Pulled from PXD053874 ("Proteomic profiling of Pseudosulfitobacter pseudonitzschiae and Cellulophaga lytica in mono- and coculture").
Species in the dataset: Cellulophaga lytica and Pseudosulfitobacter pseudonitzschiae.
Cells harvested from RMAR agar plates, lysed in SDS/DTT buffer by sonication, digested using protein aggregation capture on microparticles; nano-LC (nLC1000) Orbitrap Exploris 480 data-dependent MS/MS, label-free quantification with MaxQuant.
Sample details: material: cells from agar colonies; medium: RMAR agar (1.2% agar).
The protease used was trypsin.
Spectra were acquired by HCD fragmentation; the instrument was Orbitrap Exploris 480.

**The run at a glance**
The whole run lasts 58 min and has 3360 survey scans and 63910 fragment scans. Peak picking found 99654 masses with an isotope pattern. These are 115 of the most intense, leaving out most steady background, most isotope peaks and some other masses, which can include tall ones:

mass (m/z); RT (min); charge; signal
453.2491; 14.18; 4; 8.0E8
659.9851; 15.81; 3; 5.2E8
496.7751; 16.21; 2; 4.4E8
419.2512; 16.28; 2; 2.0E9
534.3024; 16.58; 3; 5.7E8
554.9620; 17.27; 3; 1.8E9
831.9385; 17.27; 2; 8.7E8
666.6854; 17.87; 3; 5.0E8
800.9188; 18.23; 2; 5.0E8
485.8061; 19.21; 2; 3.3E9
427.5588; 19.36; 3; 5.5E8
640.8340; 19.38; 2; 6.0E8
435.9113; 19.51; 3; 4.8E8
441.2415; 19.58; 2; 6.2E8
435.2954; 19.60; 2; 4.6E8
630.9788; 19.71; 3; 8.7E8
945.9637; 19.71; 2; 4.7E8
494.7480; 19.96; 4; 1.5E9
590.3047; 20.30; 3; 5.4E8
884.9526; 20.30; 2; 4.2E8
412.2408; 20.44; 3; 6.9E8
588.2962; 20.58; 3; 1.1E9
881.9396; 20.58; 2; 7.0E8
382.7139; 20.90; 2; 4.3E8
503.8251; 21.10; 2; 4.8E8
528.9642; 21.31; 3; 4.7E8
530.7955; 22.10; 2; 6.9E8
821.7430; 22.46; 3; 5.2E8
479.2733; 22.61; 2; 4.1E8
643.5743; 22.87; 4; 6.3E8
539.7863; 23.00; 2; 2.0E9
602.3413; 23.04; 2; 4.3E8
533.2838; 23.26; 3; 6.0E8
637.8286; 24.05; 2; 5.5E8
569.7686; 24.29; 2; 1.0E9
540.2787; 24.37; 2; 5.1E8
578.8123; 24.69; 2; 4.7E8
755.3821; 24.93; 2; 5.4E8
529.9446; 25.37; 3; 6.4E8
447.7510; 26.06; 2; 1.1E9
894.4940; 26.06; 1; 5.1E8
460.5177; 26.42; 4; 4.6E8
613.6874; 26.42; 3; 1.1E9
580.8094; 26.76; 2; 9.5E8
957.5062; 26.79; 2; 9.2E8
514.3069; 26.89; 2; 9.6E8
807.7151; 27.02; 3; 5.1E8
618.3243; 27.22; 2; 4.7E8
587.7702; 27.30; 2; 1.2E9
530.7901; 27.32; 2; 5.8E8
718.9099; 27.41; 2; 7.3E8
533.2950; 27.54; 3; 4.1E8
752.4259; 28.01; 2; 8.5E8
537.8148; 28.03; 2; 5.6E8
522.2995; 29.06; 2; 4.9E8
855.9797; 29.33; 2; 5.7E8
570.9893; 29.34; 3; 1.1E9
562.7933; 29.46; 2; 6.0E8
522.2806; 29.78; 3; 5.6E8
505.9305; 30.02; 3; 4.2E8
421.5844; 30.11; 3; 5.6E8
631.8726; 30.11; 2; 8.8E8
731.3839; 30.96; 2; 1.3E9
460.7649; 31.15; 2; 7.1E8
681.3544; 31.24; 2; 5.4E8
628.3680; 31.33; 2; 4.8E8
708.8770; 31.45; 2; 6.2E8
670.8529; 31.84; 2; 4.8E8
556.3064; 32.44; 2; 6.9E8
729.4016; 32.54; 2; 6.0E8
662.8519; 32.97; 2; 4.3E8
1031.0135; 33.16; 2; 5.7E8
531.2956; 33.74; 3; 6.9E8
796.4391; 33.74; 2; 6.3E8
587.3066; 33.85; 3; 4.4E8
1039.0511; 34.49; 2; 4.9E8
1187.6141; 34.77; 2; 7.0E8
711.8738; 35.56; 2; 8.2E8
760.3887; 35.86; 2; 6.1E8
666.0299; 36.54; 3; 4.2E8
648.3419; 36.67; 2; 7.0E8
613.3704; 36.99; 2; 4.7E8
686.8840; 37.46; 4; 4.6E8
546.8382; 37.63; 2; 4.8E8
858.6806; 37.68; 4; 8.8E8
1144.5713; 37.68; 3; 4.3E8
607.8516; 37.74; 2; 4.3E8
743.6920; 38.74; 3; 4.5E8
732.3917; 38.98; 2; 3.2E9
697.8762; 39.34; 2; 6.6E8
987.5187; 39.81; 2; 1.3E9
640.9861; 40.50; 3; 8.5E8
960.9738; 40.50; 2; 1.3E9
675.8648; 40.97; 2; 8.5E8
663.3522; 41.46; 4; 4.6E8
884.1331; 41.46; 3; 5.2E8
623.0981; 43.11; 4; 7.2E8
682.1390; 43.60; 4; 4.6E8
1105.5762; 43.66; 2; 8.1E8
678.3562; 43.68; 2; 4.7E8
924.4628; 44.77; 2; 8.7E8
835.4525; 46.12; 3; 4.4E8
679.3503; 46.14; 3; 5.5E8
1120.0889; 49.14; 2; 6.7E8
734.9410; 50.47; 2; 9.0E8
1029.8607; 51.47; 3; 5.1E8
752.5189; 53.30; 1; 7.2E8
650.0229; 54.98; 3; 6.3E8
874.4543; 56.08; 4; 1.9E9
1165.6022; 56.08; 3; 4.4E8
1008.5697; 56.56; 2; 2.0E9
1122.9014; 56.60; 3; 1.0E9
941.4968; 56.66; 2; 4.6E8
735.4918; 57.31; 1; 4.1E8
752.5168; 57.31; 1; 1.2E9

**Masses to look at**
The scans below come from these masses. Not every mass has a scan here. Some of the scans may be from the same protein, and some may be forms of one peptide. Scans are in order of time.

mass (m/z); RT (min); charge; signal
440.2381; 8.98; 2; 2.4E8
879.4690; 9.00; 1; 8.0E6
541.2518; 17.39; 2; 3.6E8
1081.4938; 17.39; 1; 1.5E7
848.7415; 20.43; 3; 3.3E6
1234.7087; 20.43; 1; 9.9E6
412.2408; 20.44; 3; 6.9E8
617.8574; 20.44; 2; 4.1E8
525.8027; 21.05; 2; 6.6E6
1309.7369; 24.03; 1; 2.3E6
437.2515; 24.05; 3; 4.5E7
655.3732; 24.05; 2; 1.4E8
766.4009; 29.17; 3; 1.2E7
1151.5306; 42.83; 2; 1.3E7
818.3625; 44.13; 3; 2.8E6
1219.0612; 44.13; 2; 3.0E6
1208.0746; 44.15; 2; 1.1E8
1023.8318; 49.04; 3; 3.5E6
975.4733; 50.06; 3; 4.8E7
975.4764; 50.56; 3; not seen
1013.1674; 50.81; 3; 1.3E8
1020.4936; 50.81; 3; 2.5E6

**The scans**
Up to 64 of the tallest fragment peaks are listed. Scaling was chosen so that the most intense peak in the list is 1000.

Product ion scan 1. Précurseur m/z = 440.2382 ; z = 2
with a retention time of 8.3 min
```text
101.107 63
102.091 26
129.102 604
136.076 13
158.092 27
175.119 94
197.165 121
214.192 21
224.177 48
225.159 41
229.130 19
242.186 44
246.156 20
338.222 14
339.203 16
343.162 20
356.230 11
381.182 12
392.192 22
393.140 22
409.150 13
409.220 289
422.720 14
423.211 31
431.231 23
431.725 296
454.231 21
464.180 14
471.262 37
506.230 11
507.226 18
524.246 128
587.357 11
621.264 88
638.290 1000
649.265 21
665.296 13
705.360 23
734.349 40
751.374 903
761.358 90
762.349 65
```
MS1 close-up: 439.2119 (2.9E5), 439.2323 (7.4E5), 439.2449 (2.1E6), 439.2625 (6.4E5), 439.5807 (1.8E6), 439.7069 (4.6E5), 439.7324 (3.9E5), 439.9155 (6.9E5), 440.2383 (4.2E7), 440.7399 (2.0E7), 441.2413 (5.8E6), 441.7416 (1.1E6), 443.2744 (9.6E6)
Ion assignments: 101.107: a1; 136.076: Y immonium; 158.092: y1-NH3; 175.119: y1; 214.192: a2; 224.177: b2-H2O; 225.159: b2-NH3; 229.130: y2-NH3; 242.186: b2; 246.156: y2; 338.222: b3-H2O; 339.203: b3-NH3; 343.162: int(LND); 356.230: b3; 392.192: y3-NH3; 393.140: int(NDY); 409.220: y3; 431.231: p-H2O^2; 431.725: p-NH3^2; 454.231: b4-NH3; 464.180: int(NDYA); 471.262: b4; 524.246: y4; 621.264: y5-NH3; 638.290: y5; 705.360: b6; 734.349: y6-NH3; 751.374: y6
Match: KLNDYAR 99%

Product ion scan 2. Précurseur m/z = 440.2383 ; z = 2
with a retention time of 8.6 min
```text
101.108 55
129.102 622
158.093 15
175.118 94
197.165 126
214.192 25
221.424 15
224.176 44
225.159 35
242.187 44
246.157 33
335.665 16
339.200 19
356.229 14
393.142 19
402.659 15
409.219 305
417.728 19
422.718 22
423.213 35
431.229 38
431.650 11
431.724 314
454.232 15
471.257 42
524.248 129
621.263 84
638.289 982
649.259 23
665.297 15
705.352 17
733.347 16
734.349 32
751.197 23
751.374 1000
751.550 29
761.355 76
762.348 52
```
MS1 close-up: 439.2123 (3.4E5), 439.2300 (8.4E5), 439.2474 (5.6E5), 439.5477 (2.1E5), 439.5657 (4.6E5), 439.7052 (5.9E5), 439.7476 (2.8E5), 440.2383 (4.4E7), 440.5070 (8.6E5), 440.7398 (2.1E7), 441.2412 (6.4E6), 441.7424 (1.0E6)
The same precursor as scan 1 and at about the same time. Shared peaks include that scan's b4, b6, y1, y2, y3, y4, y5 and y6.
Ion assignments: 101.108: a1; 158.093: y1-NH3; 175.118: y1; 214.192: a2; 224.176: b2-H2O; 225.159: b2-NH3; 242.187: b2; 246.157: y2; 339.200: b3-NH3; 356.229: b3; 393.142: int(NDY); 409.219: y3; 431.229: p-H2O^2; 431.724: p-NH3^2; 454.232: b4-NH3; 471.257: b4; 524.248: y4; 621.263: y5-NH3; 638.289: y5; 705.352: b6; 734.349: y6-NH3; 751.374: y6
Match: KLNDYAR 99%

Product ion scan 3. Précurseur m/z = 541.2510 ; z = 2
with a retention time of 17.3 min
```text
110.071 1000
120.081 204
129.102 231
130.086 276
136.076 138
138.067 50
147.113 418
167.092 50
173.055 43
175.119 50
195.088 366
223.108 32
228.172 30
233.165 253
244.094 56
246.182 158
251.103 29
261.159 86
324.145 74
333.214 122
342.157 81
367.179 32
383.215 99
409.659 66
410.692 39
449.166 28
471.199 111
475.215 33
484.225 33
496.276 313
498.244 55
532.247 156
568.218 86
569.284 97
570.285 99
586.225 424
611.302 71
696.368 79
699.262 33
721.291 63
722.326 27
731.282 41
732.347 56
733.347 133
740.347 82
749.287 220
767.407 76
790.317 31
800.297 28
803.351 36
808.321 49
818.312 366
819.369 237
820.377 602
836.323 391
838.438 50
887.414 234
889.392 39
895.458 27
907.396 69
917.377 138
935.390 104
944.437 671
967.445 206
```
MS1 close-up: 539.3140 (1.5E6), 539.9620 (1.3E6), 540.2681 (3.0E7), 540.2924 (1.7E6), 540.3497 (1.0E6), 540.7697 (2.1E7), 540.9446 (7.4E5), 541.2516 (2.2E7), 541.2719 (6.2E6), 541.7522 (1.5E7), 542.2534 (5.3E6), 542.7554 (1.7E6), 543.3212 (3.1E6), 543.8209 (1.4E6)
Ion assignments: 110.071: H immonium; 120.081: F immonium; 129.102: y1-H2O; 130.086: y1-NH3; 136.076: Y immonium; 147.113: y1; 167.092: a2; 195.088: b2; 223.108: int(YS-CO); 228.172: y2-H2O; 246.182: y2; 251.103: int(YS); 324.145: b3-H2O; 333.214: y3; 342.157: b3; 409.659: b7-H2O^2; 449.166: int(GFED); 471.199: b4; 496.276: y4; 532.247: p-H2O^2; 568.218: b5-H2O; 586.225: b5; 611.302: y5; 721.291: a6; 731.282: b6-H2O; 740.347: y6; 749.287: b6; 808.321: a7; 818.312: b7-H2O; 836.323: b7; 887.414: y7; 907.396: a8; 917.377: b8-H2O; 935.390: b8; 944.437: y8
Match: HGFEDYSVK 99%
Further peaks fit a co-eluting peptide: DGAAASIYGTR, 2+, precursor 541.27. Ions: 173.055: b2; 175.119: y1; 244.094: b3; 696.368: y6; 767.407: y7; 838.438: y8

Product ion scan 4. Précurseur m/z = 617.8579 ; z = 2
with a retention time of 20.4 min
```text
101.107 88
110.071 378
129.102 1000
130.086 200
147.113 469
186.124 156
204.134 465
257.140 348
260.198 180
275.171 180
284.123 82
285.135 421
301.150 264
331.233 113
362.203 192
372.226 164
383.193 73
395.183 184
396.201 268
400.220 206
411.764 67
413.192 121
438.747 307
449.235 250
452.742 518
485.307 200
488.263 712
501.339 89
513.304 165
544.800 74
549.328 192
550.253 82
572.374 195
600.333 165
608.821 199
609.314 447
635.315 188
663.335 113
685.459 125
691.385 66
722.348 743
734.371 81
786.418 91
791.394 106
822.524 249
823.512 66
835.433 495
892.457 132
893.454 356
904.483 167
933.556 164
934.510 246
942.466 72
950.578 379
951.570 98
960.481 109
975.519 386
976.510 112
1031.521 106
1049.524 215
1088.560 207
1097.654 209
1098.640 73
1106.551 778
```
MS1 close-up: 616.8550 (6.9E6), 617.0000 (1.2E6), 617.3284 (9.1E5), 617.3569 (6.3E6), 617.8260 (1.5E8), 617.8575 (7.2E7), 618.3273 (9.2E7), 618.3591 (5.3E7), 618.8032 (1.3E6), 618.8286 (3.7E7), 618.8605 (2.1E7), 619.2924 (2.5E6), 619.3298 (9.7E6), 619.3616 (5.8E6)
Ion assignments: 101.107: K immonium; 110.071: H immonium; 129.102: y1-H2O; 130.086: y1-NH3; 147.113: y1; 257.140: a2; 260.198: y2; 285.135: b2; 331.233: y3; 395.183: b3-H2O; 396.201: b7^2; 411.764: y8^2; 413.192: b3; 452.742: b8^2; 488.263: b9^2; 501.339: y5; 544.800: b10^2; 549.328: y10^2; 550.253: b4; 572.374: y6; 663.335: b5; 685.459: y7; 734.371: b6; 791.394: b7; 822.524: y8; 904.483: b8; 933.556: y9-NH3; 950.578: y9; 975.519: b9; 1097.654: y10
Match: HFQHLAGLAIK 99%

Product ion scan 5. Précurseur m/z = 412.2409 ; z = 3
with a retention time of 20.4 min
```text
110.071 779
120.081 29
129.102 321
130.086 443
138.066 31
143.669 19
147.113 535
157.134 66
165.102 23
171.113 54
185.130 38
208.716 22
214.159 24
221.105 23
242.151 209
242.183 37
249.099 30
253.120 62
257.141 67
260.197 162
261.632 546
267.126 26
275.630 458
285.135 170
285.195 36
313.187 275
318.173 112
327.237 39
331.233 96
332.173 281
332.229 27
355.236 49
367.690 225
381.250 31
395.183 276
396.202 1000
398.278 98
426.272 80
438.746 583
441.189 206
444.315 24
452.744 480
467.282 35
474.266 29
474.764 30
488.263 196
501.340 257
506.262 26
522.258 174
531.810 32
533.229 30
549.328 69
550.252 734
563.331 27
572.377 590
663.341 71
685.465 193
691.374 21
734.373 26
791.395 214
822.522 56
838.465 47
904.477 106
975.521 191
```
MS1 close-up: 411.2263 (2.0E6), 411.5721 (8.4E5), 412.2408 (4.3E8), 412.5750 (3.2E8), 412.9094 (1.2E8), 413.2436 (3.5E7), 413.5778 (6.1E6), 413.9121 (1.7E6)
The same neutral mass as scan 4, in a different charge state and at about the same time. The peaks in common include that scan's y1, y2, y3, y5, y6, y7, y8 and y10^2.
Ion assignments: 110.071: H immonium; 120.081: F immonium; 129.102: y1-H2O; 130.086: y1-NH3; 147.113: y1; 157.134: int(LA-CO); 171.113: int(GL); 185.130: int(LA); 242.151: int(LAG); 257.141: a2; 260.197: y2; 267.126: b2-H2O; 275.630: b4^2; 285.135: b2; 313.187: int(AGLA); 331.233: y3; 332.173: b5^2; 355.236: int(LAGL); 367.690: b6^2; 395.183: b3-H2O; 396.202: b7^2; 444.315: y4; 452.744: b8^2; 467.282: y9-NH3^2; 488.263: b9^2; 501.340: y5; 522.258: a4; 533.229: b4-NH3; 549.328: y10^2; 550.252: b4; 572.377: y6; 663.341: b5; 685.465: y7; 734.373: b6; 791.395: b7; 822.522: y8; 904.477: b8; 975.521: b9
Match: HFQHLAGLAIK 99%

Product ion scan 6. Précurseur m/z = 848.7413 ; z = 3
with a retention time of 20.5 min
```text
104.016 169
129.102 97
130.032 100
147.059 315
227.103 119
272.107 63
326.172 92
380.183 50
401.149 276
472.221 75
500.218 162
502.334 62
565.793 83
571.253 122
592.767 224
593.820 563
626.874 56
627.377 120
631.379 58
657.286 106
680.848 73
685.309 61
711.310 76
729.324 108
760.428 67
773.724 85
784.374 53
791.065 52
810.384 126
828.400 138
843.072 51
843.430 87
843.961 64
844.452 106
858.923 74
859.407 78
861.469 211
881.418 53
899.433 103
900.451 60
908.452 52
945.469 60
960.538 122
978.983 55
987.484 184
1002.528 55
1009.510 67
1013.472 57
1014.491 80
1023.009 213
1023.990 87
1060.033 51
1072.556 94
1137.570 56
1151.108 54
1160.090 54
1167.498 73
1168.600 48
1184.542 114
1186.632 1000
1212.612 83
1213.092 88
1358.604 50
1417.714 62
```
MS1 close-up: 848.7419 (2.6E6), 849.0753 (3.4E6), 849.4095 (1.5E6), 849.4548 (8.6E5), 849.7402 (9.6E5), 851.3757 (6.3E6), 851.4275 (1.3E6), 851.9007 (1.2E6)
Ion assignments: 129.102: y1-H2O; 147.059: a1; 227.103: int(PE); 272.107: b2; 326.172: int(PEV); 401.149: b3; 472.221: a4; 500.218: b4; 502.334: y4; 571.253: b5; 593.820: y10^2; 631.379: y5; 680.848: y11^2; 685.309: int(PEVTEE); 711.310: b7-H2O; 729.324: b7; 760.428: y6; 810.384: b8-H2O; 828.400: b8; 843.072: p-NH3^3; 844.452: y7-NH3; 858.923: y15^2; 861.469: y7; 881.418: b9-H2O; 899.433: b9; 908.452: y16^2; 960.538: y8; 978.983: y18-NH3^2; 987.484: y18^2; 1013.472: b10; 1014.491: y19-NH3^2; 1023.009: y19^2; 1167.498: b12-NH3; 1184.542: b12; 1186.632: y10; 1417.714: y12
Match: C[+71.0371]PEVAGTVANNGC[+71.0371]PEVTEEVQKK 85%

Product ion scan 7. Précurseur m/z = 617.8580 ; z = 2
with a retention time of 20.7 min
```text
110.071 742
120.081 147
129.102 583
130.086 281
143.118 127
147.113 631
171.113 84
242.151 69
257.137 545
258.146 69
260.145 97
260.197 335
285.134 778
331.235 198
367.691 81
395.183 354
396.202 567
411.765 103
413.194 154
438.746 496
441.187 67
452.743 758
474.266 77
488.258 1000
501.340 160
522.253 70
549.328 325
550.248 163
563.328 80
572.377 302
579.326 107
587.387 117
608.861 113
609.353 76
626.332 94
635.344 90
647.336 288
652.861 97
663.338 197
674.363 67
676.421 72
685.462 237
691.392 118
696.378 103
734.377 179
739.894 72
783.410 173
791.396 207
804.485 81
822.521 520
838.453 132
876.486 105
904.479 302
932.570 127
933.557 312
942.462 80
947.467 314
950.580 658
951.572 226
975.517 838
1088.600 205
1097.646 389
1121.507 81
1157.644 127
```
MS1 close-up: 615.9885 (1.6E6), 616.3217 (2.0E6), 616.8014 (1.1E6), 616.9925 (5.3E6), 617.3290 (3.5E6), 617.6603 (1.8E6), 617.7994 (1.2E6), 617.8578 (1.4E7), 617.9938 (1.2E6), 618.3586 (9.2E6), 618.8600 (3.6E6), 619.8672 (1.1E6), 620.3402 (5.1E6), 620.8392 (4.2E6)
The same precursor as scan 4 and at about the same time. The peaks in common include that scan's y5, y6, y7, y8, y8^2, y9, y10 and y10^2.
Ion assignments: 110.071: H immonium; 120.081: F immonium; 129.102: y1-H2O; 130.086: y1-NH3; 143.118: int(GL-CO); 147.113: y1; 171.113: int(GL); 242.151: int(LAG); 257.137: a2; 260.197: y2; 285.134: b2; 331.235: y3; 367.691: b6^2; 395.183: b3-H2O; 396.202: b7^2; 411.765: y8^2; 413.194: b3; 452.743: b8^2; 488.258: b9^2; 501.340: y5; 549.328: y10^2; 550.248: b4; 572.377: y6; 635.344: a5; 663.338: b5; 685.462: y7; 734.377: b6; 791.396: b7; 822.521: y8; 876.486: a8; 904.479: b8; 933.557: y9-NH3; 950.580: y9; 975.517: b9; 1088.600: b10; 1097.646: y10
Match: HFQHLAGLAIK 99%

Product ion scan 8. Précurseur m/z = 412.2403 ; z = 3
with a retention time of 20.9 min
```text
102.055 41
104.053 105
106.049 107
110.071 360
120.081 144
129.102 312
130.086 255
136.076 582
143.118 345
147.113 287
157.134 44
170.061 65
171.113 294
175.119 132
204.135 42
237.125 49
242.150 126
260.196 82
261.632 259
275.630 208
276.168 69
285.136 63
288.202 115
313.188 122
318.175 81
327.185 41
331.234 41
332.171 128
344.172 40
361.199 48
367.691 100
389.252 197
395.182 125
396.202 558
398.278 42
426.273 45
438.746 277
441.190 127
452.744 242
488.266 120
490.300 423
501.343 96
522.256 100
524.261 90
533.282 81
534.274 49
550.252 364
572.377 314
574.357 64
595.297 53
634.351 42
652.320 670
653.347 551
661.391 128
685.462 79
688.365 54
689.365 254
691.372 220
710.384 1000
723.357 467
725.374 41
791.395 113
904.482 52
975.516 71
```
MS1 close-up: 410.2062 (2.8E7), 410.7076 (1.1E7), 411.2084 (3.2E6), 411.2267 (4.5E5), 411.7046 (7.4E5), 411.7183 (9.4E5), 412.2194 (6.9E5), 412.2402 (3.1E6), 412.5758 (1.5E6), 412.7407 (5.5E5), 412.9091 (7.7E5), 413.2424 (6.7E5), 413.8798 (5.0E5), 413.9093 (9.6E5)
The same precursor as scan 5. The peaks in common include scan 5's b9, b9^2, y1, y2, y3, y5, y6 and y7.
Ion assignments: 110.071: H immonium; 120.081: F immonium; 129.102: y1-H2O; 130.086: y1-NH3; 147.113: y1; 242.150: int(LAG); 260.196: y2; 275.630: b4^2; 285.136: b2; 313.188: int(AGLA); 331.234: y3; 332.171: b5^2; 367.691: b6^2; 395.182: b3-H2O; 396.202: b7^2; 452.744: b8^2; 488.266: b9^2; 501.343: y5; 522.256: a4; 550.252: b4; 572.377: y6; 685.462: y7; 791.395: b7; 904.482: b8; 975.516: b9
Match: HFQHLAGLAIK 99%

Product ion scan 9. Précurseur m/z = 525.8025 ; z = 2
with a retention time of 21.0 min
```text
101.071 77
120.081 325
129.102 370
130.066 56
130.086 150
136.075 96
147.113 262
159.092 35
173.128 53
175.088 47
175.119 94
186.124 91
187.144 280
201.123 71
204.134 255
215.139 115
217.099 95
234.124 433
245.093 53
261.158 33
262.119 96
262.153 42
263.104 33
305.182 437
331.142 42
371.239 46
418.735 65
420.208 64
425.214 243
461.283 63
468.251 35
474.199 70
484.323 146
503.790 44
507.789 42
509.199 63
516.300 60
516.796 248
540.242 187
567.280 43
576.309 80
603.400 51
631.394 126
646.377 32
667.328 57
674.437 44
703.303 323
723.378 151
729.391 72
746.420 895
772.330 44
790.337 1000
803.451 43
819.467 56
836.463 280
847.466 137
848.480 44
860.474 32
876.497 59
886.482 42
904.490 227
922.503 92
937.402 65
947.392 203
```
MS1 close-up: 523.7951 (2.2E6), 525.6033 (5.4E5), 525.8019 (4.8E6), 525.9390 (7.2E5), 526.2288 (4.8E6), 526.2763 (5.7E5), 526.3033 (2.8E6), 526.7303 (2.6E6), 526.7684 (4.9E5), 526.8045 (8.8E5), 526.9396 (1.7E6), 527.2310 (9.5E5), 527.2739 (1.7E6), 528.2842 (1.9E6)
Ion assignments: 120.081: F immonium; 129.102: y1-H2O; 130.086: y1-NH3; 147.113: y1; 186.124: y2-H2O; 204.134: y2; 305.182: y3; 371.239: b3; 420.208: y4; 484.323: b4; 516.796: p-H2O^2; 567.280: y5; 603.400: a5; 631.394: b5; 729.391: b6-NH3; 746.420: b6; 847.466: b7; 876.497: a8; 886.482: b8-H2O; 904.490: b8
Match: RTILFDTGK 99%

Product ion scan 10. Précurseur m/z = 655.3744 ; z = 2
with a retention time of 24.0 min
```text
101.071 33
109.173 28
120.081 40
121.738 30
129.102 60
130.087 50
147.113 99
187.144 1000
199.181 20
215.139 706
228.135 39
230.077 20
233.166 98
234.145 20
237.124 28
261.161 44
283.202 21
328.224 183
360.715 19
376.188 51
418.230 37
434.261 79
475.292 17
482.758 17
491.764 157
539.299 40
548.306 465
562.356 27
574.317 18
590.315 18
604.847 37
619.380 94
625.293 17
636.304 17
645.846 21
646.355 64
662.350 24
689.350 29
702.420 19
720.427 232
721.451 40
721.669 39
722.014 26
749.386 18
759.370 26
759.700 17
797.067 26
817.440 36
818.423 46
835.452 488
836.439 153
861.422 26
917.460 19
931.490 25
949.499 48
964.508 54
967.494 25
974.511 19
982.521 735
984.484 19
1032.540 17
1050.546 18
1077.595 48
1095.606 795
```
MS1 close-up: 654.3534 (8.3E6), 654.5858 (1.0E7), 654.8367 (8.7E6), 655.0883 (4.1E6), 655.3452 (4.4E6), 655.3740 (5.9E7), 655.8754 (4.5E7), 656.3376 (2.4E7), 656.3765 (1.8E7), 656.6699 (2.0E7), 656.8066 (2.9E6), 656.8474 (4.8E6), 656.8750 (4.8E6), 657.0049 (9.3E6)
Ion assignments: 120.081: F immonium; 129.102: y1-H2O; 130.087: y1-NH3; 147.113: y1; 187.144: a2; 215.139: b2; 233.166: int(LF-CO); 261.161: int(LF); 328.224: b3; 360.715: y7^2; 376.188: int(LFD); 418.230: y8^2; 434.261: y4; 475.292: b4; 482.758: y9-H2O^2; 491.764: y9^2; 539.299: y10-H2O^2; 548.306: y10^2; 562.356: y5; 590.315: b5; 604.847: y11^2; 619.380: y6; 702.420: y7-H2O; 720.427: y7; 817.440: y8-H2O; 818.423: y8-NH3; 835.452: y8; 964.508: y9-H2O; 982.521: y9; 1032.540: b10-H2O; 1050.546: b10; 1077.595: y10-H2O; 1095.606: y10
Match: TILFDTGKSSIK 99%

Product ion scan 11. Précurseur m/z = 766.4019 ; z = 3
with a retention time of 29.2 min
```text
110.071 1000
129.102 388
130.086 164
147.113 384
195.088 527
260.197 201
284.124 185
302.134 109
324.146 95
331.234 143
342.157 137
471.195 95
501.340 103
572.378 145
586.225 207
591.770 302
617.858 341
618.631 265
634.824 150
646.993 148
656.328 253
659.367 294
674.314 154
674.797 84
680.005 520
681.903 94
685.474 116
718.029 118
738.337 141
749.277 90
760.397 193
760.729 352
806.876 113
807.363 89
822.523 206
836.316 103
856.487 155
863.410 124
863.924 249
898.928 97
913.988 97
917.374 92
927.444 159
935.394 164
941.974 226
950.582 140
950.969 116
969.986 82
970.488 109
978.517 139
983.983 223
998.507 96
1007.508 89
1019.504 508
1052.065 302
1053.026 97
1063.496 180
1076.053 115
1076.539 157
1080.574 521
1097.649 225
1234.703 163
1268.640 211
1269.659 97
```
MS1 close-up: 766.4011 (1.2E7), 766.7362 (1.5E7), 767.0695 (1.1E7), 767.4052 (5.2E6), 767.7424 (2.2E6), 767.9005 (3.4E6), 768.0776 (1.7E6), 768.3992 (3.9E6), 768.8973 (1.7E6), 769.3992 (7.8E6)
Against scan 7, the neutral mass is about 1062.48 Da heavier. Shared peaks include that scan's y2, y3, y5, y6, y7, y8, y9 and y10. Shifted by that mass, divided by the ion's charge: that scan's b6^2 to 898.928 (b15^2 here), b7^2 to 927.444 (b16^2 here), b8^2 to 983.983 (b17^2 here), b9^2 to 1019.504 (b18^2 here), y10^2 to 1080.574 (y19^2 here).
Ion assignments: 110.071: H immonium; 129.102: y1-H2O; 130.086: y1-NH3; 147.113: y1; 195.088: b2; 260.197: y2; 324.146: b3-H2O; 331.234: y3; 342.157: b3; 471.195: b4; 501.340: y5; 572.378: y6; 586.225: b5; 591.770: b10-H2O^2; 617.858: y11^2; 674.314: b11^2; 681.903: y12^2; 685.474: y7; 738.337: b12^2; 749.277: b6; 760.397: p-H2O^3; 760.729: p-NH3^3; 806.876: b13^2; 822.523: y8; 836.316: b7; 856.487: y15^2; 863.410: b14^2; 898.928: b15^2; 913.988: y16^2; 917.374: b8-H2O; 927.444: b16^2; 935.394: b8; 950.582: y9; 978.517: y17^2; 983.983: b17^2; 1019.504: b18^2; 1052.065: y18^2; 1063.496: b9; 1076.053: b19^2; 1080.574: y19^2; 1097.649: y10; 1234.703: y11
Match: HGFEDYSVKHFQHLAGLAIK 99%

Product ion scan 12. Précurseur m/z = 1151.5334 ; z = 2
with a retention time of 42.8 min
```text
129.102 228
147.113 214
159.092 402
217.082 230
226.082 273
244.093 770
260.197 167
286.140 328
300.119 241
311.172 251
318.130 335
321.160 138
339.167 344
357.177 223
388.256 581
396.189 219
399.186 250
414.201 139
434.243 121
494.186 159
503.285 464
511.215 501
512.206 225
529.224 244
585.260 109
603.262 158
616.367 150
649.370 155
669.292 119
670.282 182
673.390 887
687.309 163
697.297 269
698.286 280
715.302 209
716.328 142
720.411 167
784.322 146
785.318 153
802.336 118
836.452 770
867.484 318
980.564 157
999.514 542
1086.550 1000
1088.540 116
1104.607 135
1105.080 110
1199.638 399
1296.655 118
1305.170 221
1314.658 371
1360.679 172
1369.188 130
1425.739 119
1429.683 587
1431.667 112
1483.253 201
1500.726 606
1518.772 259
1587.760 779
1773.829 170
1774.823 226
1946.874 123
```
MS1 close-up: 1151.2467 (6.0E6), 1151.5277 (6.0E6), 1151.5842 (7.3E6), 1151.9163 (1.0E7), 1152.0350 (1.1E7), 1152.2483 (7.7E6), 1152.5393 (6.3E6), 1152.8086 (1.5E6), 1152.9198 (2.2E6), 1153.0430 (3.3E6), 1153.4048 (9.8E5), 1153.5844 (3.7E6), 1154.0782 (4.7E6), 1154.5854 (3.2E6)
Ion assignments: 129.102: y1-H2O; 147.113: y1; 159.092: W immonium; 226.082: b2-H2O; 244.093: b2; 260.197: y2; 286.140: int(LGD); 339.167: b3-H2O; 357.177: b3; 388.256: y4; 396.189: b4-H2O; 414.201: b4; 503.285: y5; 511.215: b5-H2O; 512.206: b5-NH3; 529.224: b5; 616.367: y6; 673.390: y7; 687.309: a6; 697.297: b6-H2O; 698.286: b6-NH3; 715.302: b6; 784.322: b7-H2O; 785.318: b7-NH3; 802.336: b7; 836.452: y8; 999.514: y9; 1086.550: y10; 1199.638: y11; 1296.655: y12-H2O; 1314.658: y12; 1429.683: y13; 1500.726: y14; 1587.760: y15; 1773.829: y16; 1774.823: y16+i
Match: ENLGDWSADDLSYYGLDGAIK 99%

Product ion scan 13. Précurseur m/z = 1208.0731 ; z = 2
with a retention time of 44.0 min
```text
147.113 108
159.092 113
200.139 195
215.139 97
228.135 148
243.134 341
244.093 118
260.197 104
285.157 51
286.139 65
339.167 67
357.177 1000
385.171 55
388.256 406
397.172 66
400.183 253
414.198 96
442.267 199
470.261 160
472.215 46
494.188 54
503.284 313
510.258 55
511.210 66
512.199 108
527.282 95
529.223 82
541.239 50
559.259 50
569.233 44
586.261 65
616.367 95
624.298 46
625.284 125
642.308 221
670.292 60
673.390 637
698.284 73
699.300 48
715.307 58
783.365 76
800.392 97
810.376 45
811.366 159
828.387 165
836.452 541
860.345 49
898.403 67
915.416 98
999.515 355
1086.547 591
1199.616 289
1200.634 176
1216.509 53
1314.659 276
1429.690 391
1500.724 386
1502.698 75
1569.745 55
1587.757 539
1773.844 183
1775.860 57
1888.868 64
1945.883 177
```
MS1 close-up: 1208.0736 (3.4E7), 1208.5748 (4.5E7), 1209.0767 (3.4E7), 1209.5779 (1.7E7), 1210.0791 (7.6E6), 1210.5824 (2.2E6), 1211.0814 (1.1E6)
Relative to scan 12, the neutral mass is about 113.08 Da heavier. Recurring here: that scan's y8, y9, y10, y12, y13, y14, y15 and y16. Shifted by that mass: scan 12's b2 to 357.177 (b3 here), b3 to 470.261 (b4 here), b4 to 527.282 (b5 here), b5 to 642.308 (b6 here), b6 to 828.387 (b7 here).
Ion assignments: 147.113: y1; 159.092: W immonium; 200.139: int(NL-CO); 215.139: a2; 228.135: int(NL); 243.134: b2; 244.093: int(EN); 260.197: y2; 285.157: int(NLG); 286.139: int(LGD); 339.167: b3-H2O; 357.177: b3; 388.256: y4; 400.183: int(NLGD); 414.198: int(ENLG); 442.267: a4; 470.261: b4; 503.284: y5; 510.258: b5-NH3; 527.282: b5; 616.367: y6; 624.298: b6-H2O; 625.284: b6-NH3; 642.308: b6; 673.390: y7; 800.392: a7; 810.376: b7-H2O; 811.366: b7-NH3; 828.387: b7; 836.452: y8; 898.403: b8-NH3; 915.416: b8; 999.515: y9; 1086.547: y10; 1216.509: b11; 1314.659: y12; 1429.690: y13; 1500.724: y14; 1569.745: y15-H2O; 1587.757: y15; 1773.844: y16; 1888.868: y17; 1945.883: y18
Match: IENLGDWSADDLSYYGLDGAIK 99%

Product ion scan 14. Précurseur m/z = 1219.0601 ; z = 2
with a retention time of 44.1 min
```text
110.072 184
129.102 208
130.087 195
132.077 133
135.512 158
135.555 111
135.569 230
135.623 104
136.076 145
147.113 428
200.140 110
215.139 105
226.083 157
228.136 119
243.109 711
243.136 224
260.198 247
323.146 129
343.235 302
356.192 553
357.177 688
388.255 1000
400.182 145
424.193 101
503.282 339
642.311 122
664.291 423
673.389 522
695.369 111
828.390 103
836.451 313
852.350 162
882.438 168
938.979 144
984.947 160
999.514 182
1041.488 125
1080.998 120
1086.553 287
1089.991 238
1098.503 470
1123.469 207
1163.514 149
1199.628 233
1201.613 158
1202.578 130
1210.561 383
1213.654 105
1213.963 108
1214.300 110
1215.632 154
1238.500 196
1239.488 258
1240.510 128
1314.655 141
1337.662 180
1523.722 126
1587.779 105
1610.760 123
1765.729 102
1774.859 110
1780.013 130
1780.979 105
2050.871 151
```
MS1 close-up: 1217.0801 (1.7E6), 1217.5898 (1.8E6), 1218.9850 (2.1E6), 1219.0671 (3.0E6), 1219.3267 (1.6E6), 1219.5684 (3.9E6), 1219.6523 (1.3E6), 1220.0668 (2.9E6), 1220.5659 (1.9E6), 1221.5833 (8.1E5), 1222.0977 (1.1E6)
Relative to scan 13, this peptide measures about 21.97 Da heavier. The peaks in common include that scan's y2, y4, y5, y7, y8, y9, y10 and y12. Moved by the same mass: that scan's b6 to 664.291, b11 to 1238.500.
Ion assignments: 129.102: y1-H2O; 130.087: y1-NH3; 136.076: Y immonium; 147.113: y1; 200.140: int(NL-CO); 215.139: a2; 228.136: int(NL); 243.136: b2; 260.198: y2; 357.177: b3; 388.255: y4; 503.282: y5; 664.291: b6; 673.389: y7; 836.451: y8; 999.514: y9; 1086.553: y10; 1123.469: b10; 1199.628: y11; 1210.561: p-NH3^2; 1238.500: b11; 1314.655: y12
Match: IENLGDWSADDLSYYGLDGAIK plus a sodium ion in place of a proton (+21.982 Da), site not determined 90%

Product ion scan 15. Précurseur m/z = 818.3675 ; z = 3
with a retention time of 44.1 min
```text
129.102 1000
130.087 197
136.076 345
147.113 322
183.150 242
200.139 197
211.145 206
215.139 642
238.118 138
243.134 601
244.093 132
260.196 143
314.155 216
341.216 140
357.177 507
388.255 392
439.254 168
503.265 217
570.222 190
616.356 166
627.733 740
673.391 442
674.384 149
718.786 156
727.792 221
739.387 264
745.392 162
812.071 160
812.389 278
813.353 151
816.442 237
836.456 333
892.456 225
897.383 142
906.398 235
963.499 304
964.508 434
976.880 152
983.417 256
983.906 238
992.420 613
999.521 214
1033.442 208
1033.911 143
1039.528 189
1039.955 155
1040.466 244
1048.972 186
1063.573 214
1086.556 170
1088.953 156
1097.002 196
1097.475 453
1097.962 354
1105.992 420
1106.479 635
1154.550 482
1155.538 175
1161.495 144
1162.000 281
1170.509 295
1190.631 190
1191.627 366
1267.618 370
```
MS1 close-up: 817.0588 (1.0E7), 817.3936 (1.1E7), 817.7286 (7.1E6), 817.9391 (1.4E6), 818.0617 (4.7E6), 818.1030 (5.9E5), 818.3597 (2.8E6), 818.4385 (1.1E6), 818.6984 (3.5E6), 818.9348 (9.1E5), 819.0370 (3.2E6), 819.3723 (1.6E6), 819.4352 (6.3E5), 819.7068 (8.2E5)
Against scan 13, this peptide measures about 37.95 Da heavier. Recurring here: that scan's y1, y2, y4, y6, y7, y8, y9 and y10.
Ion assignments: 129.102: y1-H2O; 130.087: y1-NH3; 136.076: Y immonium; 147.113: y1; 215.139: a2; 243.134: b2; 244.093: int(EN); 260.196: y2; 357.177: b3; 388.255: y4; 616.356: y6; 673.391: y7; 813.353: y15^2; 836.456: y8; 897.383: y16-H2O^2; 906.398: y16^2; 983.417: y18-H2O^2; 983.906: y18-NH3^2; 992.420: y18^2; 999.521: y9; 1039.955: y19-H2O^2; 1040.466: y19-NH3^2; 1048.972: y19^2; 1086.556: y10; 1097.475: y20-NH3^2; 1105.992: y20^2; 1161.495: y21-H2O^2; 1162.000: y21-NH3^2; 1170.509: y21^2
Match: IENLGDWSADDLSYYGLDGAIK with a calcium ion in place of two protons (+37.947 Da); the site is not settled 90%

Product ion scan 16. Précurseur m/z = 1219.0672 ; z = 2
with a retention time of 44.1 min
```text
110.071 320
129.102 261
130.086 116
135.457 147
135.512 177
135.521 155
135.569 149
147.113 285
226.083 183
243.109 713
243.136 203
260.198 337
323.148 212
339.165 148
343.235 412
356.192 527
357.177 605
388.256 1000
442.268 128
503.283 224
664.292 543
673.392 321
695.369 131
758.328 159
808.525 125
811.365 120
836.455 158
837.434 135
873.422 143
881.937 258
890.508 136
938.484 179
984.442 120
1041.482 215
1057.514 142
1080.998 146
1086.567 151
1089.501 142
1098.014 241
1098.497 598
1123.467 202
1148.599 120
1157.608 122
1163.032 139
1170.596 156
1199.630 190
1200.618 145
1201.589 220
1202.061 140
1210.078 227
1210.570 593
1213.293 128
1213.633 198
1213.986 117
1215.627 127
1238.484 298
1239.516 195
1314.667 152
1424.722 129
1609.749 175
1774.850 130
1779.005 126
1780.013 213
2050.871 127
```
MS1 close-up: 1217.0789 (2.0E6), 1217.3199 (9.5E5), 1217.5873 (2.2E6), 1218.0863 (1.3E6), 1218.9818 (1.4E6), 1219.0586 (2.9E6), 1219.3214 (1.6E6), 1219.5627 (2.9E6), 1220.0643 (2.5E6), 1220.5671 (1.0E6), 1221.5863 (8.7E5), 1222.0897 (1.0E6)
The same precursor as scan 14 and at about the same time. A modification may sit on another residue here, which would move the fragments between the two sites. Shared peaks include that scan's y2, y4, y5, y7, y8, y10, y11 and y12.
Ion assignments: 129.102: y1-H2O; 130.086: y1-NH3; 147.113: y1; 243.136: b2; 260.198: y2; 339.165: b3-H2O; 357.177: b3; 388.256: y4; 503.283: y5; 673.392: y7; 811.365: b7-NH3; 836.455: y8; 984.442: y18^2; 1086.567: y10; 1089.501: y20-NH3^2; 1098.014: y20^2; 1123.467: b10; 1199.630: y11; 1210.078: p-H2O^2; 1210.570: p-NH3^2; 1238.484: b11; 1314.667: y12; 1609.749: y15
Match: IENLGDWSADDLSYYGLDGAIK, carrying a sodium ion in place of a proton (+21.982 Da) at an undetermined site 90%

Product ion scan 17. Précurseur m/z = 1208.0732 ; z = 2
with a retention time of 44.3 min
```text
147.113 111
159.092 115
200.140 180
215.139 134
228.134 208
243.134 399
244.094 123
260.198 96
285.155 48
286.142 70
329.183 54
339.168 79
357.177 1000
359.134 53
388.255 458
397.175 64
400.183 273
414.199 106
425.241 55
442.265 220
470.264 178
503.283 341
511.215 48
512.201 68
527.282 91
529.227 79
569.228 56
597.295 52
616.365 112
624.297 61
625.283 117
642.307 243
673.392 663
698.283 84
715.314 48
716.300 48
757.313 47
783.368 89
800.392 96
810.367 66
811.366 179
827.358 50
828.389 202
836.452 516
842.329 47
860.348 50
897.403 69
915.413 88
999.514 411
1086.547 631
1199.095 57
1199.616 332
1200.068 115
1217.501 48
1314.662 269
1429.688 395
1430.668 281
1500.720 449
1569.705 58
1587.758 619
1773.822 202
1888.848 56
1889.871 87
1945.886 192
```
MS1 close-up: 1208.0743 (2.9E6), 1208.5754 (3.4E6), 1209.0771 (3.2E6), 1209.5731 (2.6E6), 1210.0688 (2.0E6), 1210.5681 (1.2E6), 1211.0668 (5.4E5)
The same precursor as scan 13 and at about the same time. Shared peaks include that scan's y10, y12, y13, y14, y15, y16, y17 and y18.
Ion assignments: 147.113: y1; 159.092: W immonium; 200.140: int(NL-CO); 215.139: a2; 228.134: int(NL); 243.134: b2; 244.094: int(EN); 260.198: y2; 285.155: int(NLG); 286.142: int(LGD); 329.183: a3; 339.168: b3-H2O; 357.177: b3; 359.134: int(GDW); 388.255: y4; 400.183: int(NLGD); 414.199: int(ENLG); 442.265: a4; 470.264: b4; 503.283: y5; 527.282: b5; 616.365: y6; 624.297: b6-H2O; 625.283: b6-NH3; 642.307: b6; 673.392: y7; 800.392: a7; 810.367: b7-H2O; 811.366: b7-NH3; 828.389: b7; 836.452: y8; 897.403: b8-H2O; 915.413: b8; 999.514: y9; 1086.547: y10; 1199.616: y11; 1314.662: y12; 1429.688: y13; 1500.720: y14; 1587.758: y15; 1773.822: y16; 1888.848: y17; 1945.886: y18
Match: IENLGDWSADDLSYYGLDGAIK 99%

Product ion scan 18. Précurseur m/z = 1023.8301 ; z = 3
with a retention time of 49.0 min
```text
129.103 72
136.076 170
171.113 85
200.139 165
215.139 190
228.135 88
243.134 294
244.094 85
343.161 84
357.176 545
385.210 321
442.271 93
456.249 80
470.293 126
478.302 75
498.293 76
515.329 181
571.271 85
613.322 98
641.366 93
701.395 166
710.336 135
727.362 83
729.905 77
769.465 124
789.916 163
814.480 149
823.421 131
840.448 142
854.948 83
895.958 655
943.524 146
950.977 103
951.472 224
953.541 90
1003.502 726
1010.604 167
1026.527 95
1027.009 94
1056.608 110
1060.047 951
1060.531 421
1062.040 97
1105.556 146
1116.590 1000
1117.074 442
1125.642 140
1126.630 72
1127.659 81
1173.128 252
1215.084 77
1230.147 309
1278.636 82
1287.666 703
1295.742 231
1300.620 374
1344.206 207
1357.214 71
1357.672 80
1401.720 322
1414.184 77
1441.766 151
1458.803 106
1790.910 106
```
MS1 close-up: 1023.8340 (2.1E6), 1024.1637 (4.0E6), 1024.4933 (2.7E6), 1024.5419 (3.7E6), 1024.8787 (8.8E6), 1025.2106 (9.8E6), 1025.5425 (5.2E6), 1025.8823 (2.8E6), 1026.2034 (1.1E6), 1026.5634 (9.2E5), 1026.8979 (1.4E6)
Against scan 15, this peptide measures about 616.39 Da heavier. The peaks in common include scan 15's b2 and b3. Shifted by that mass, divided by the ion's charge: that scan's y18^2 to 1300.620 (y23^2 here), y20^2 to 1414.184 (y25^2 here).
Ion assignments: 129.103: y1-H2O; 136.076: Y immonium; 215.139: a2; 243.134: b2; 244.094: int(DGA); 343.161: int(GLDG); 357.176: b3; 478.302: y4; 641.366: y5; 729.905: y13^2; 769.465: y6; 854.948: y15^2; 1010.604: y9; 1026.527: y18^2; 1062.040: y19^2; 1105.556: y20^2; 1125.642: y10; 1295.742: y12; 1300.620: y23^2; 1414.184: y25^2; 1441.766: y13-NH3; 1458.803: y13
Match: IENLGDW(diox)SADDLSYYGLDGAIKYAFLK 85%

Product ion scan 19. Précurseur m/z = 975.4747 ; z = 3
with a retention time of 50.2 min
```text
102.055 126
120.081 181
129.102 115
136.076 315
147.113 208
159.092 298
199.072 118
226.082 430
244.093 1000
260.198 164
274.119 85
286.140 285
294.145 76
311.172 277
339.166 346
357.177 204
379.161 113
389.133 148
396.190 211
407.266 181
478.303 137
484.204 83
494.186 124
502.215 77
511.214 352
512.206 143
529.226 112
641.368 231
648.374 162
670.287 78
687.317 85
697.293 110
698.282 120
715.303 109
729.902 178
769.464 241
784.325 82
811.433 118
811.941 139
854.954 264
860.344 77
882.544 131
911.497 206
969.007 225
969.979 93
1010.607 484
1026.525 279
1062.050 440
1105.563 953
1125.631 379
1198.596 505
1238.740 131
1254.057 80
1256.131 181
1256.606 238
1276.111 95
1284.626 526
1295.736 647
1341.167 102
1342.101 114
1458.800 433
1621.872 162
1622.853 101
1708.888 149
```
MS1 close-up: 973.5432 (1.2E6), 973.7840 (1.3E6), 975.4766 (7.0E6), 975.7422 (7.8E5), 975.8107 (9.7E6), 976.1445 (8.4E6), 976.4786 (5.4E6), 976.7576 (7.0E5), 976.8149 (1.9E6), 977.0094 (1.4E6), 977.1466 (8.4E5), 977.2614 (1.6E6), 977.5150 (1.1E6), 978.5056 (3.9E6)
Relative to scan 12, this peptide measures about 622.35 Da heavier. Recurring here: scan 12's b2, b3, b5, b6, y1 and y2. Moved by the same mass: that scan's y4 to 1010.607 (y9 here), y5 to 1125.631 (y10 here), y7 to 1295.736 (y12 here), y8 to 1458.800 (y13 here), y9 to 1621.872 (y14 here).
Ion assignments: 102.055: a1; 120.081: F immonium; 129.102: y1-H2O; 136.076: Y immonium; 147.113: y1; 159.092: W immonium; 226.082: b2-H2O; 244.093: b2; 260.198: y2; 274.119: int(WS); 286.140: int(LGD); 339.166: b3-H2O; 357.177: b3; 389.133: int(SADD); 396.190: b4-H2O; 407.266: y3; 478.303: y4; 511.214: b5-H2O; 512.206: b5-NH3; 529.226: b5; 641.368: y5; 648.374: y12^2; 697.293: b6-H2O; 698.282: b6-NH3; 715.303: b6; 729.902: y13^2; 769.464: y6; 784.325: b7-H2O; 811.433: y14^2; 811.941: y14^2+i; 854.954: y15^2; 882.544: y7; 911.497: y16^2; 969.007: y17^2; 1010.607: y9; 1026.525: y18^2; 1062.050: y19^2; 1105.563: y20^2; 1125.631: y10; 1198.596: y21^2; 1276.111: y23-NH3^2; 1284.626: y23^2; 1295.736: y12; 1341.167: y24^2; 1458.800: y13; 1621.872: y14; 1708.888: y15
Match: ENLGDWSADDLSYYGLDGAIKYAFLK 99%

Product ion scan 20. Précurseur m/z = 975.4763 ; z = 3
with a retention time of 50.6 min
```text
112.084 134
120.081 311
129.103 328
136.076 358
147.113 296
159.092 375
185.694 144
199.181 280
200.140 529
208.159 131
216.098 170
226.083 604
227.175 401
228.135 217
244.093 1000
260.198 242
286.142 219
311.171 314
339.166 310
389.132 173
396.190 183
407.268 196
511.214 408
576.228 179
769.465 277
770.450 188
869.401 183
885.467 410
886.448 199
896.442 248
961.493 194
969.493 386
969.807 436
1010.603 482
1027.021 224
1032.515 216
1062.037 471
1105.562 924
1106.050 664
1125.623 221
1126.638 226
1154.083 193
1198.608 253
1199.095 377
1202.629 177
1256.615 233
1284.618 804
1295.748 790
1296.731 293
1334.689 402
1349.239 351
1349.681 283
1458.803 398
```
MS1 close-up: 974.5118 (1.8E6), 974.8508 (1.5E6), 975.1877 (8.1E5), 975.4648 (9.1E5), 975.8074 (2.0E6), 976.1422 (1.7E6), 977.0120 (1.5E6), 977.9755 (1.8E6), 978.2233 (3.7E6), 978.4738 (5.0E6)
The same precursor as scan 19 and at about the same time. Shared peaks include scan 19's y9, y10, y12, y13, y19^2, y20^2, y21^2 and y23^2.
Ion assignments: 120.081: F immonium; 129.103: y1-H2O; 136.076: Y immonium; 147.113: y1; 159.092: W immonium; 200.140: int(NL-CO); 216.098: a2; 226.083: b2-H2O; 228.135: int(NL); 244.093: b2; 260.198: y2; 286.142: int(LGD); 339.166: b3-H2O; 389.132: int(SADD); 396.190: b4-H2O; 407.268: y3; 511.214: b5-H2O; 769.465: y6; 969.807: p-NH3^3; 1010.603: y9; 1062.037: y19^2; 1105.562: y20^2; 1125.623: y10; 1198.608: y21^2; 1284.618: y23^2; 1295.748: y12; 1458.803: y13
Match: ENLGDWSADDLSYYGLDGAIKYAFLK 99%

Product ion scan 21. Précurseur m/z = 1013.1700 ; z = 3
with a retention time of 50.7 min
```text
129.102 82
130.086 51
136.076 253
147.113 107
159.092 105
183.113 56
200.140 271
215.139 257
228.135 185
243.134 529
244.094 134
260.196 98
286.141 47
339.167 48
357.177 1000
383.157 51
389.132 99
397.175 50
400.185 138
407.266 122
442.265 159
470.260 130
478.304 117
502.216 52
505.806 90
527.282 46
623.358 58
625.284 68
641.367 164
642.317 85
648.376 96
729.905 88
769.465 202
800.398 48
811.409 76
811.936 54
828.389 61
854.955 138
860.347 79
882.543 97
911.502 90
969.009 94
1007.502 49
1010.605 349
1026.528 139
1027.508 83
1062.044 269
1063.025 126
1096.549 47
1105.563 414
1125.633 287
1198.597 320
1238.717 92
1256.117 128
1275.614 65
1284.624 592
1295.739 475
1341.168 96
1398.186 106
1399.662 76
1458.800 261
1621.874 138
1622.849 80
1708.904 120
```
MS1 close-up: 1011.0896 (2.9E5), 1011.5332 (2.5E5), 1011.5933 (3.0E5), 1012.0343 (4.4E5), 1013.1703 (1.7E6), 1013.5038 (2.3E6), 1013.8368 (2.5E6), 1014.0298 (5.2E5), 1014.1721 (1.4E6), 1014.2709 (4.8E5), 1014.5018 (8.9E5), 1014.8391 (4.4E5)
Against scan 18, the neutral mass is about 31.98 Da lighter. The peaks in common include scan 18's y10, y12, y13, y13^2, y15^2, y18^2, y19^2 and y20^2. Moved by the same mass, divided by the ion's charge: that scan's y23^2 to 1284.624, y25^2 to 1398.186.
Ion assignments: 129.102: y1-H2O; 130.086: y1-NH3; 136.076: Y immonium; 147.113: y1; 159.092: W immonium; 200.140: int(NL-CO); 215.139: a2; 228.135: int(NL); 243.134: b2; 244.094: int(EN); 260.196: y2; 286.141: int(LGD); 339.167: b3-H2O; 357.177: b3; 389.132: int(SADD); 400.185: int(NLGD); 407.266: y3; 442.265: a4; 470.260: b4; 478.304: y4; 505.806: y9^2; 527.282: b5; 625.284: b6-NH3; 641.367: y5; 642.317: b6; 648.376: y12^2; 729.905: y13^2; 769.465: y6; 800.398: a7; 828.389: b7; 854.955: y15^2; 882.543: y7; 911.502: y16^2; 969.009: y17^2; 1007.502: p-NH3^3; 1010.605: y9; 1026.528: y18^2; 1062.044: y19^2; 1096.549: y20-H2O^2; 1105.563: y20^2; 1125.633: y10; 1198.597: y21^2; 1238.717: y11; 1256.117: y22^2; 1275.614: y23-H2O^2; 1284.624: y23^2; 1295.739: y12; 1341.168: y24^2; 1398.186: y25^2; 1458.800: y13; 1621.874: y14; 1708.904: y15
Match: IENLGDWSADDLSYYGLDGAIKYAFLK 99%

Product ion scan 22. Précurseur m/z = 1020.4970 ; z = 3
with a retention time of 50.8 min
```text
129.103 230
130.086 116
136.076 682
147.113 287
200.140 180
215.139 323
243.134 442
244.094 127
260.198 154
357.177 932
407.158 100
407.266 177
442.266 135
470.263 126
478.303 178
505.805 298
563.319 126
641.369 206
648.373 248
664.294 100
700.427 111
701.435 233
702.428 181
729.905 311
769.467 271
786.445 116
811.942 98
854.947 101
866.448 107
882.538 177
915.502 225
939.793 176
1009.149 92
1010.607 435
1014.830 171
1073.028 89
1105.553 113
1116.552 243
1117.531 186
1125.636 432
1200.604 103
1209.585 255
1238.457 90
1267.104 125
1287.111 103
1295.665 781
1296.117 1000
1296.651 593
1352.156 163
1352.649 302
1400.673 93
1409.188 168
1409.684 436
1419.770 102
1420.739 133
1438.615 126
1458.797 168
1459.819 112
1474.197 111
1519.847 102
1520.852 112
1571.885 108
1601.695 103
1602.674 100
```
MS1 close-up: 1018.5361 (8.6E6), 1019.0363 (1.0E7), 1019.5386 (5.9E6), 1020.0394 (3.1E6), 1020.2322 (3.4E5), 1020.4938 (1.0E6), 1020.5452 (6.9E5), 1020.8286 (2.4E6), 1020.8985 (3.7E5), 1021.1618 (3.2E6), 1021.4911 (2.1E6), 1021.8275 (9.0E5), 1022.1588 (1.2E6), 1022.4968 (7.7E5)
Against scan 21, the neutral mass is about 21.98 Da heavier. Shared peaks include that scan's y7, y9, y9^2, y10, y12^2, y13, y13^2 and y15^2. Moved by the same mass, divided by the ion's charge: that scan's y19^2 to 1073.028, y20^2 to 1116.552, y21^2 to 1209.585, y22^2 to 1267.104, y24^2 to 1352.156.
Ion assignments: 129.103: y1-H2O; 130.086: y1-NH3; 136.076: Y immonium; 147.113: y1; 215.139: a2; 243.134: b2; 244.094: int(EN); 260.198: y2; 357.177: b3; 407.266: y3; 442.266: a4; 470.263: b4; 478.303: y4; 505.805: y9^2; 563.319: y10^2; 641.369: y5; 648.373: y12^2; 729.905: y13^2; 769.467: y6; 854.947: y15^2; 882.538: y7; 1010.607: y9; 1014.830: p-NH3^3; 1073.028: y19^2; 1116.552: y20^2; 1125.636: y10; 1209.585: y21^2; 1267.104: y22^2; 1287.111: y23-NH3^2; 1352.156: y24^2; 1352.649: y24^2+i; 1400.673: y25-NH3^2; 1409.188: y25^2; 1409.684: y25^2+i; 1438.615: b13; 1458.797: y13; 1601.695: b14
Match: IENLGDWSADDLSYYGLDGAIKYAFLK with a sodium ion in place of a proton (+21.982 Da); the site is not settled 90%

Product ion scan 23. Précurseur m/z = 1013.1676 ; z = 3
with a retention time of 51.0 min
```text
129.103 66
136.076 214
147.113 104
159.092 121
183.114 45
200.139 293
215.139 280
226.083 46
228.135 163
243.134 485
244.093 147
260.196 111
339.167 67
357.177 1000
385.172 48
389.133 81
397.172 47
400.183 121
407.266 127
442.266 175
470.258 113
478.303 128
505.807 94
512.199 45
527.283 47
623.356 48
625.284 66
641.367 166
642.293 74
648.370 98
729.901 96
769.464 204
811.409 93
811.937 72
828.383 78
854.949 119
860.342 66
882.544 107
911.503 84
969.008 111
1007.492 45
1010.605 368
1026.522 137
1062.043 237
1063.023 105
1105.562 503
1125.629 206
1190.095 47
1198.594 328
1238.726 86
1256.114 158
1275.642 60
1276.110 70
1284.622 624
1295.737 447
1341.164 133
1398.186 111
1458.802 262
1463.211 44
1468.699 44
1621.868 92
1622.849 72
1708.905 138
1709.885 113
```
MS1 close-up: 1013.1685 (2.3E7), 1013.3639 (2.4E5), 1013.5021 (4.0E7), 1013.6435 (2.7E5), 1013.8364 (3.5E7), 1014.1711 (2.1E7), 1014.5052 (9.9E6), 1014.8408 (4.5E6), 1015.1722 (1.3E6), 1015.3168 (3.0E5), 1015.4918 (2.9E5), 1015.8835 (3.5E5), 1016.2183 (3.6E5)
Same precursor as scan 21 and at about the same time. Recurring here: scan 21's y18^2, y19^2, y20^2, y21^2, y22^2, y23^2, y24^2 and y25^2.
Ion assignments: 129.103: y1-H2O; 136.076: Y immonium; 147.113: y1; 159.092: W immonium; 200.139: int(NL-CO); 215.139: a2; 226.083: int(EN-H2O); 228.135: int(NL); 243.134: b2; 244.093: int(EN); 260.196: y2; 339.167: b3-H2O; 357.177: b3; 389.133: int(SADD); 400.183: int(NLGD); 407.266: y3; 442.266: a4; 470.258: b4; 478.303: y4; 505.807: y9^2; 527.283: b5; 625.284: b6-NH3; 641.367: y5; 648.370: y12^2; 729.901: y13^2; 769.464: y6; 828.383: b7; 854.949: y15^2; 882.544: y7; 911.503: y16^2; 969.008: y17^2; 1007.492: p-NH3^3; 1010.605: y9; 1026.522: y18^2; 1062.043: y19^2; 1105.562: y20^2; 1125.629: y10; 1190.095: y21-NH3^2; 1198.594: y21^2; 1238.726: y11; 1256.114: y22^2; 1276.110: y23-NH3^2; 1284.622: y23^2; 1295.737: y12; 1341.164: y24^2; 1398.186: y25^2; 1458.802: y13; 1621.868: y14; 1708.905: y15
Match: IENLGDWSADDLSYYGLDGAIKYAFLK 99%

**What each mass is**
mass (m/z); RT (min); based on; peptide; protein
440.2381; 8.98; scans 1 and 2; KLNDYAR; OmpA/MotB domain protein (F0RGP2)
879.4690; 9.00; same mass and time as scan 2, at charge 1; KLNDYAR; OmpA/MotB domain protein (F0RGP2)
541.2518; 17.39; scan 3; HGFEDYSVK; OmpA/MotB domain protein (F0RGP2)
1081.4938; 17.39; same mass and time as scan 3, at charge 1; HGFEDYSVK; OmpA/MotB domain protein (F0RGP2)
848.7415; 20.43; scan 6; C[+71.0371]PEVAGTVANNGC[+71.0371]PEVTEEVQKK; OmpA/MotB domain protein (F0RGP2)
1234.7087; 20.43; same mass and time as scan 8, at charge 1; HFQHLAGLAIK; OmpA/MotB domain protein (F0RGP2)
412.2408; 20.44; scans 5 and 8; HFQHLAGLAIK; OmpA/MotB domain protein (F0RGP2)
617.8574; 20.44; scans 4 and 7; HFQHLAGLAIK; OmpA/MotB domain protein (F0RGP2)
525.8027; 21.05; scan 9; RTILFDTGK; OmpA/MotB domain protein (F0RGP2)
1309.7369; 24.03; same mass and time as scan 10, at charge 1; TILFDTGKSSIK; OmpA/MotB domain protein (F0RGP2)
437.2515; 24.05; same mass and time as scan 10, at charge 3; TILFDTGKSSIK; OmpA/MotB domain protein (F0RGP2)
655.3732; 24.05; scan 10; TILFDTGKSSIK; OmpA/MotB domain protein (F0RGP2)
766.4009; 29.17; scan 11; HGFEDYSVKHFQHLAGLAIK; OmpA/MotB domain protein (F0RGP2)
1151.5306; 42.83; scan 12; ENLGDWSADDLSYYGLDGAIK; OmpA/MotB domain protein (F0RGP2)
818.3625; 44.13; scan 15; IENLGDWSADDLSYYGLDGAIK + a calcium ion in place of two protons (+37.947 Da) (site open); OmpA/MotB domain protein (F0RGP2)
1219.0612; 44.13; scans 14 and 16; IENLGDWSADDLSYYGLDGAIK plus a sodium ion in place of a proton (+21.982 Da), site not determined; OmpA/MotB domain protein (F0RGP2)
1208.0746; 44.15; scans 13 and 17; IENLGDWSADDLSYYGLDGAIK; OmpA/MotB domain protein (F0RGP2)
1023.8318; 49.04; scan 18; IENLGDW(diox)SADDLSYYGLDGAIKYAFLK; OmpA/MotB domain protein (F0RGP2)
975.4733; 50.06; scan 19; ENLGDWSADDLSYYGLDGAIKYAFLK; OmpA/MotB domain protein (F0RGP2)
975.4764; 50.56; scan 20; ENLGDWSADDLSYYGLDGAIKYAFLK; OmpA/MotB domain protein (F0RGP2)
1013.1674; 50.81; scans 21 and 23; IENLGDWSADDLSYYGLDGAIKYAFLK; OmpA/MotB domain protein (F0RGP2)
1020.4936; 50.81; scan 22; IENLGDWSADDLSYYGLDGAIKYAFLK, carrying a sodium ion in place of a proton (+21.982 Da) at an undetermined site; OmpA/MotB domain protein (F0RGP2)

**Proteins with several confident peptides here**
- Scans 1, 2, 3, 4, 5, 6, 7, 8, 9, 10, 11, 12, 13, 14, 15, 16, 17, 18, 19, 20, 21, 22 and 23: 11 peptides of OmpA/MotB domain protein (Celly_1243, F0RGP2). These scans cover residues 96-122, 171-190 and 318-358 of its 452 residues.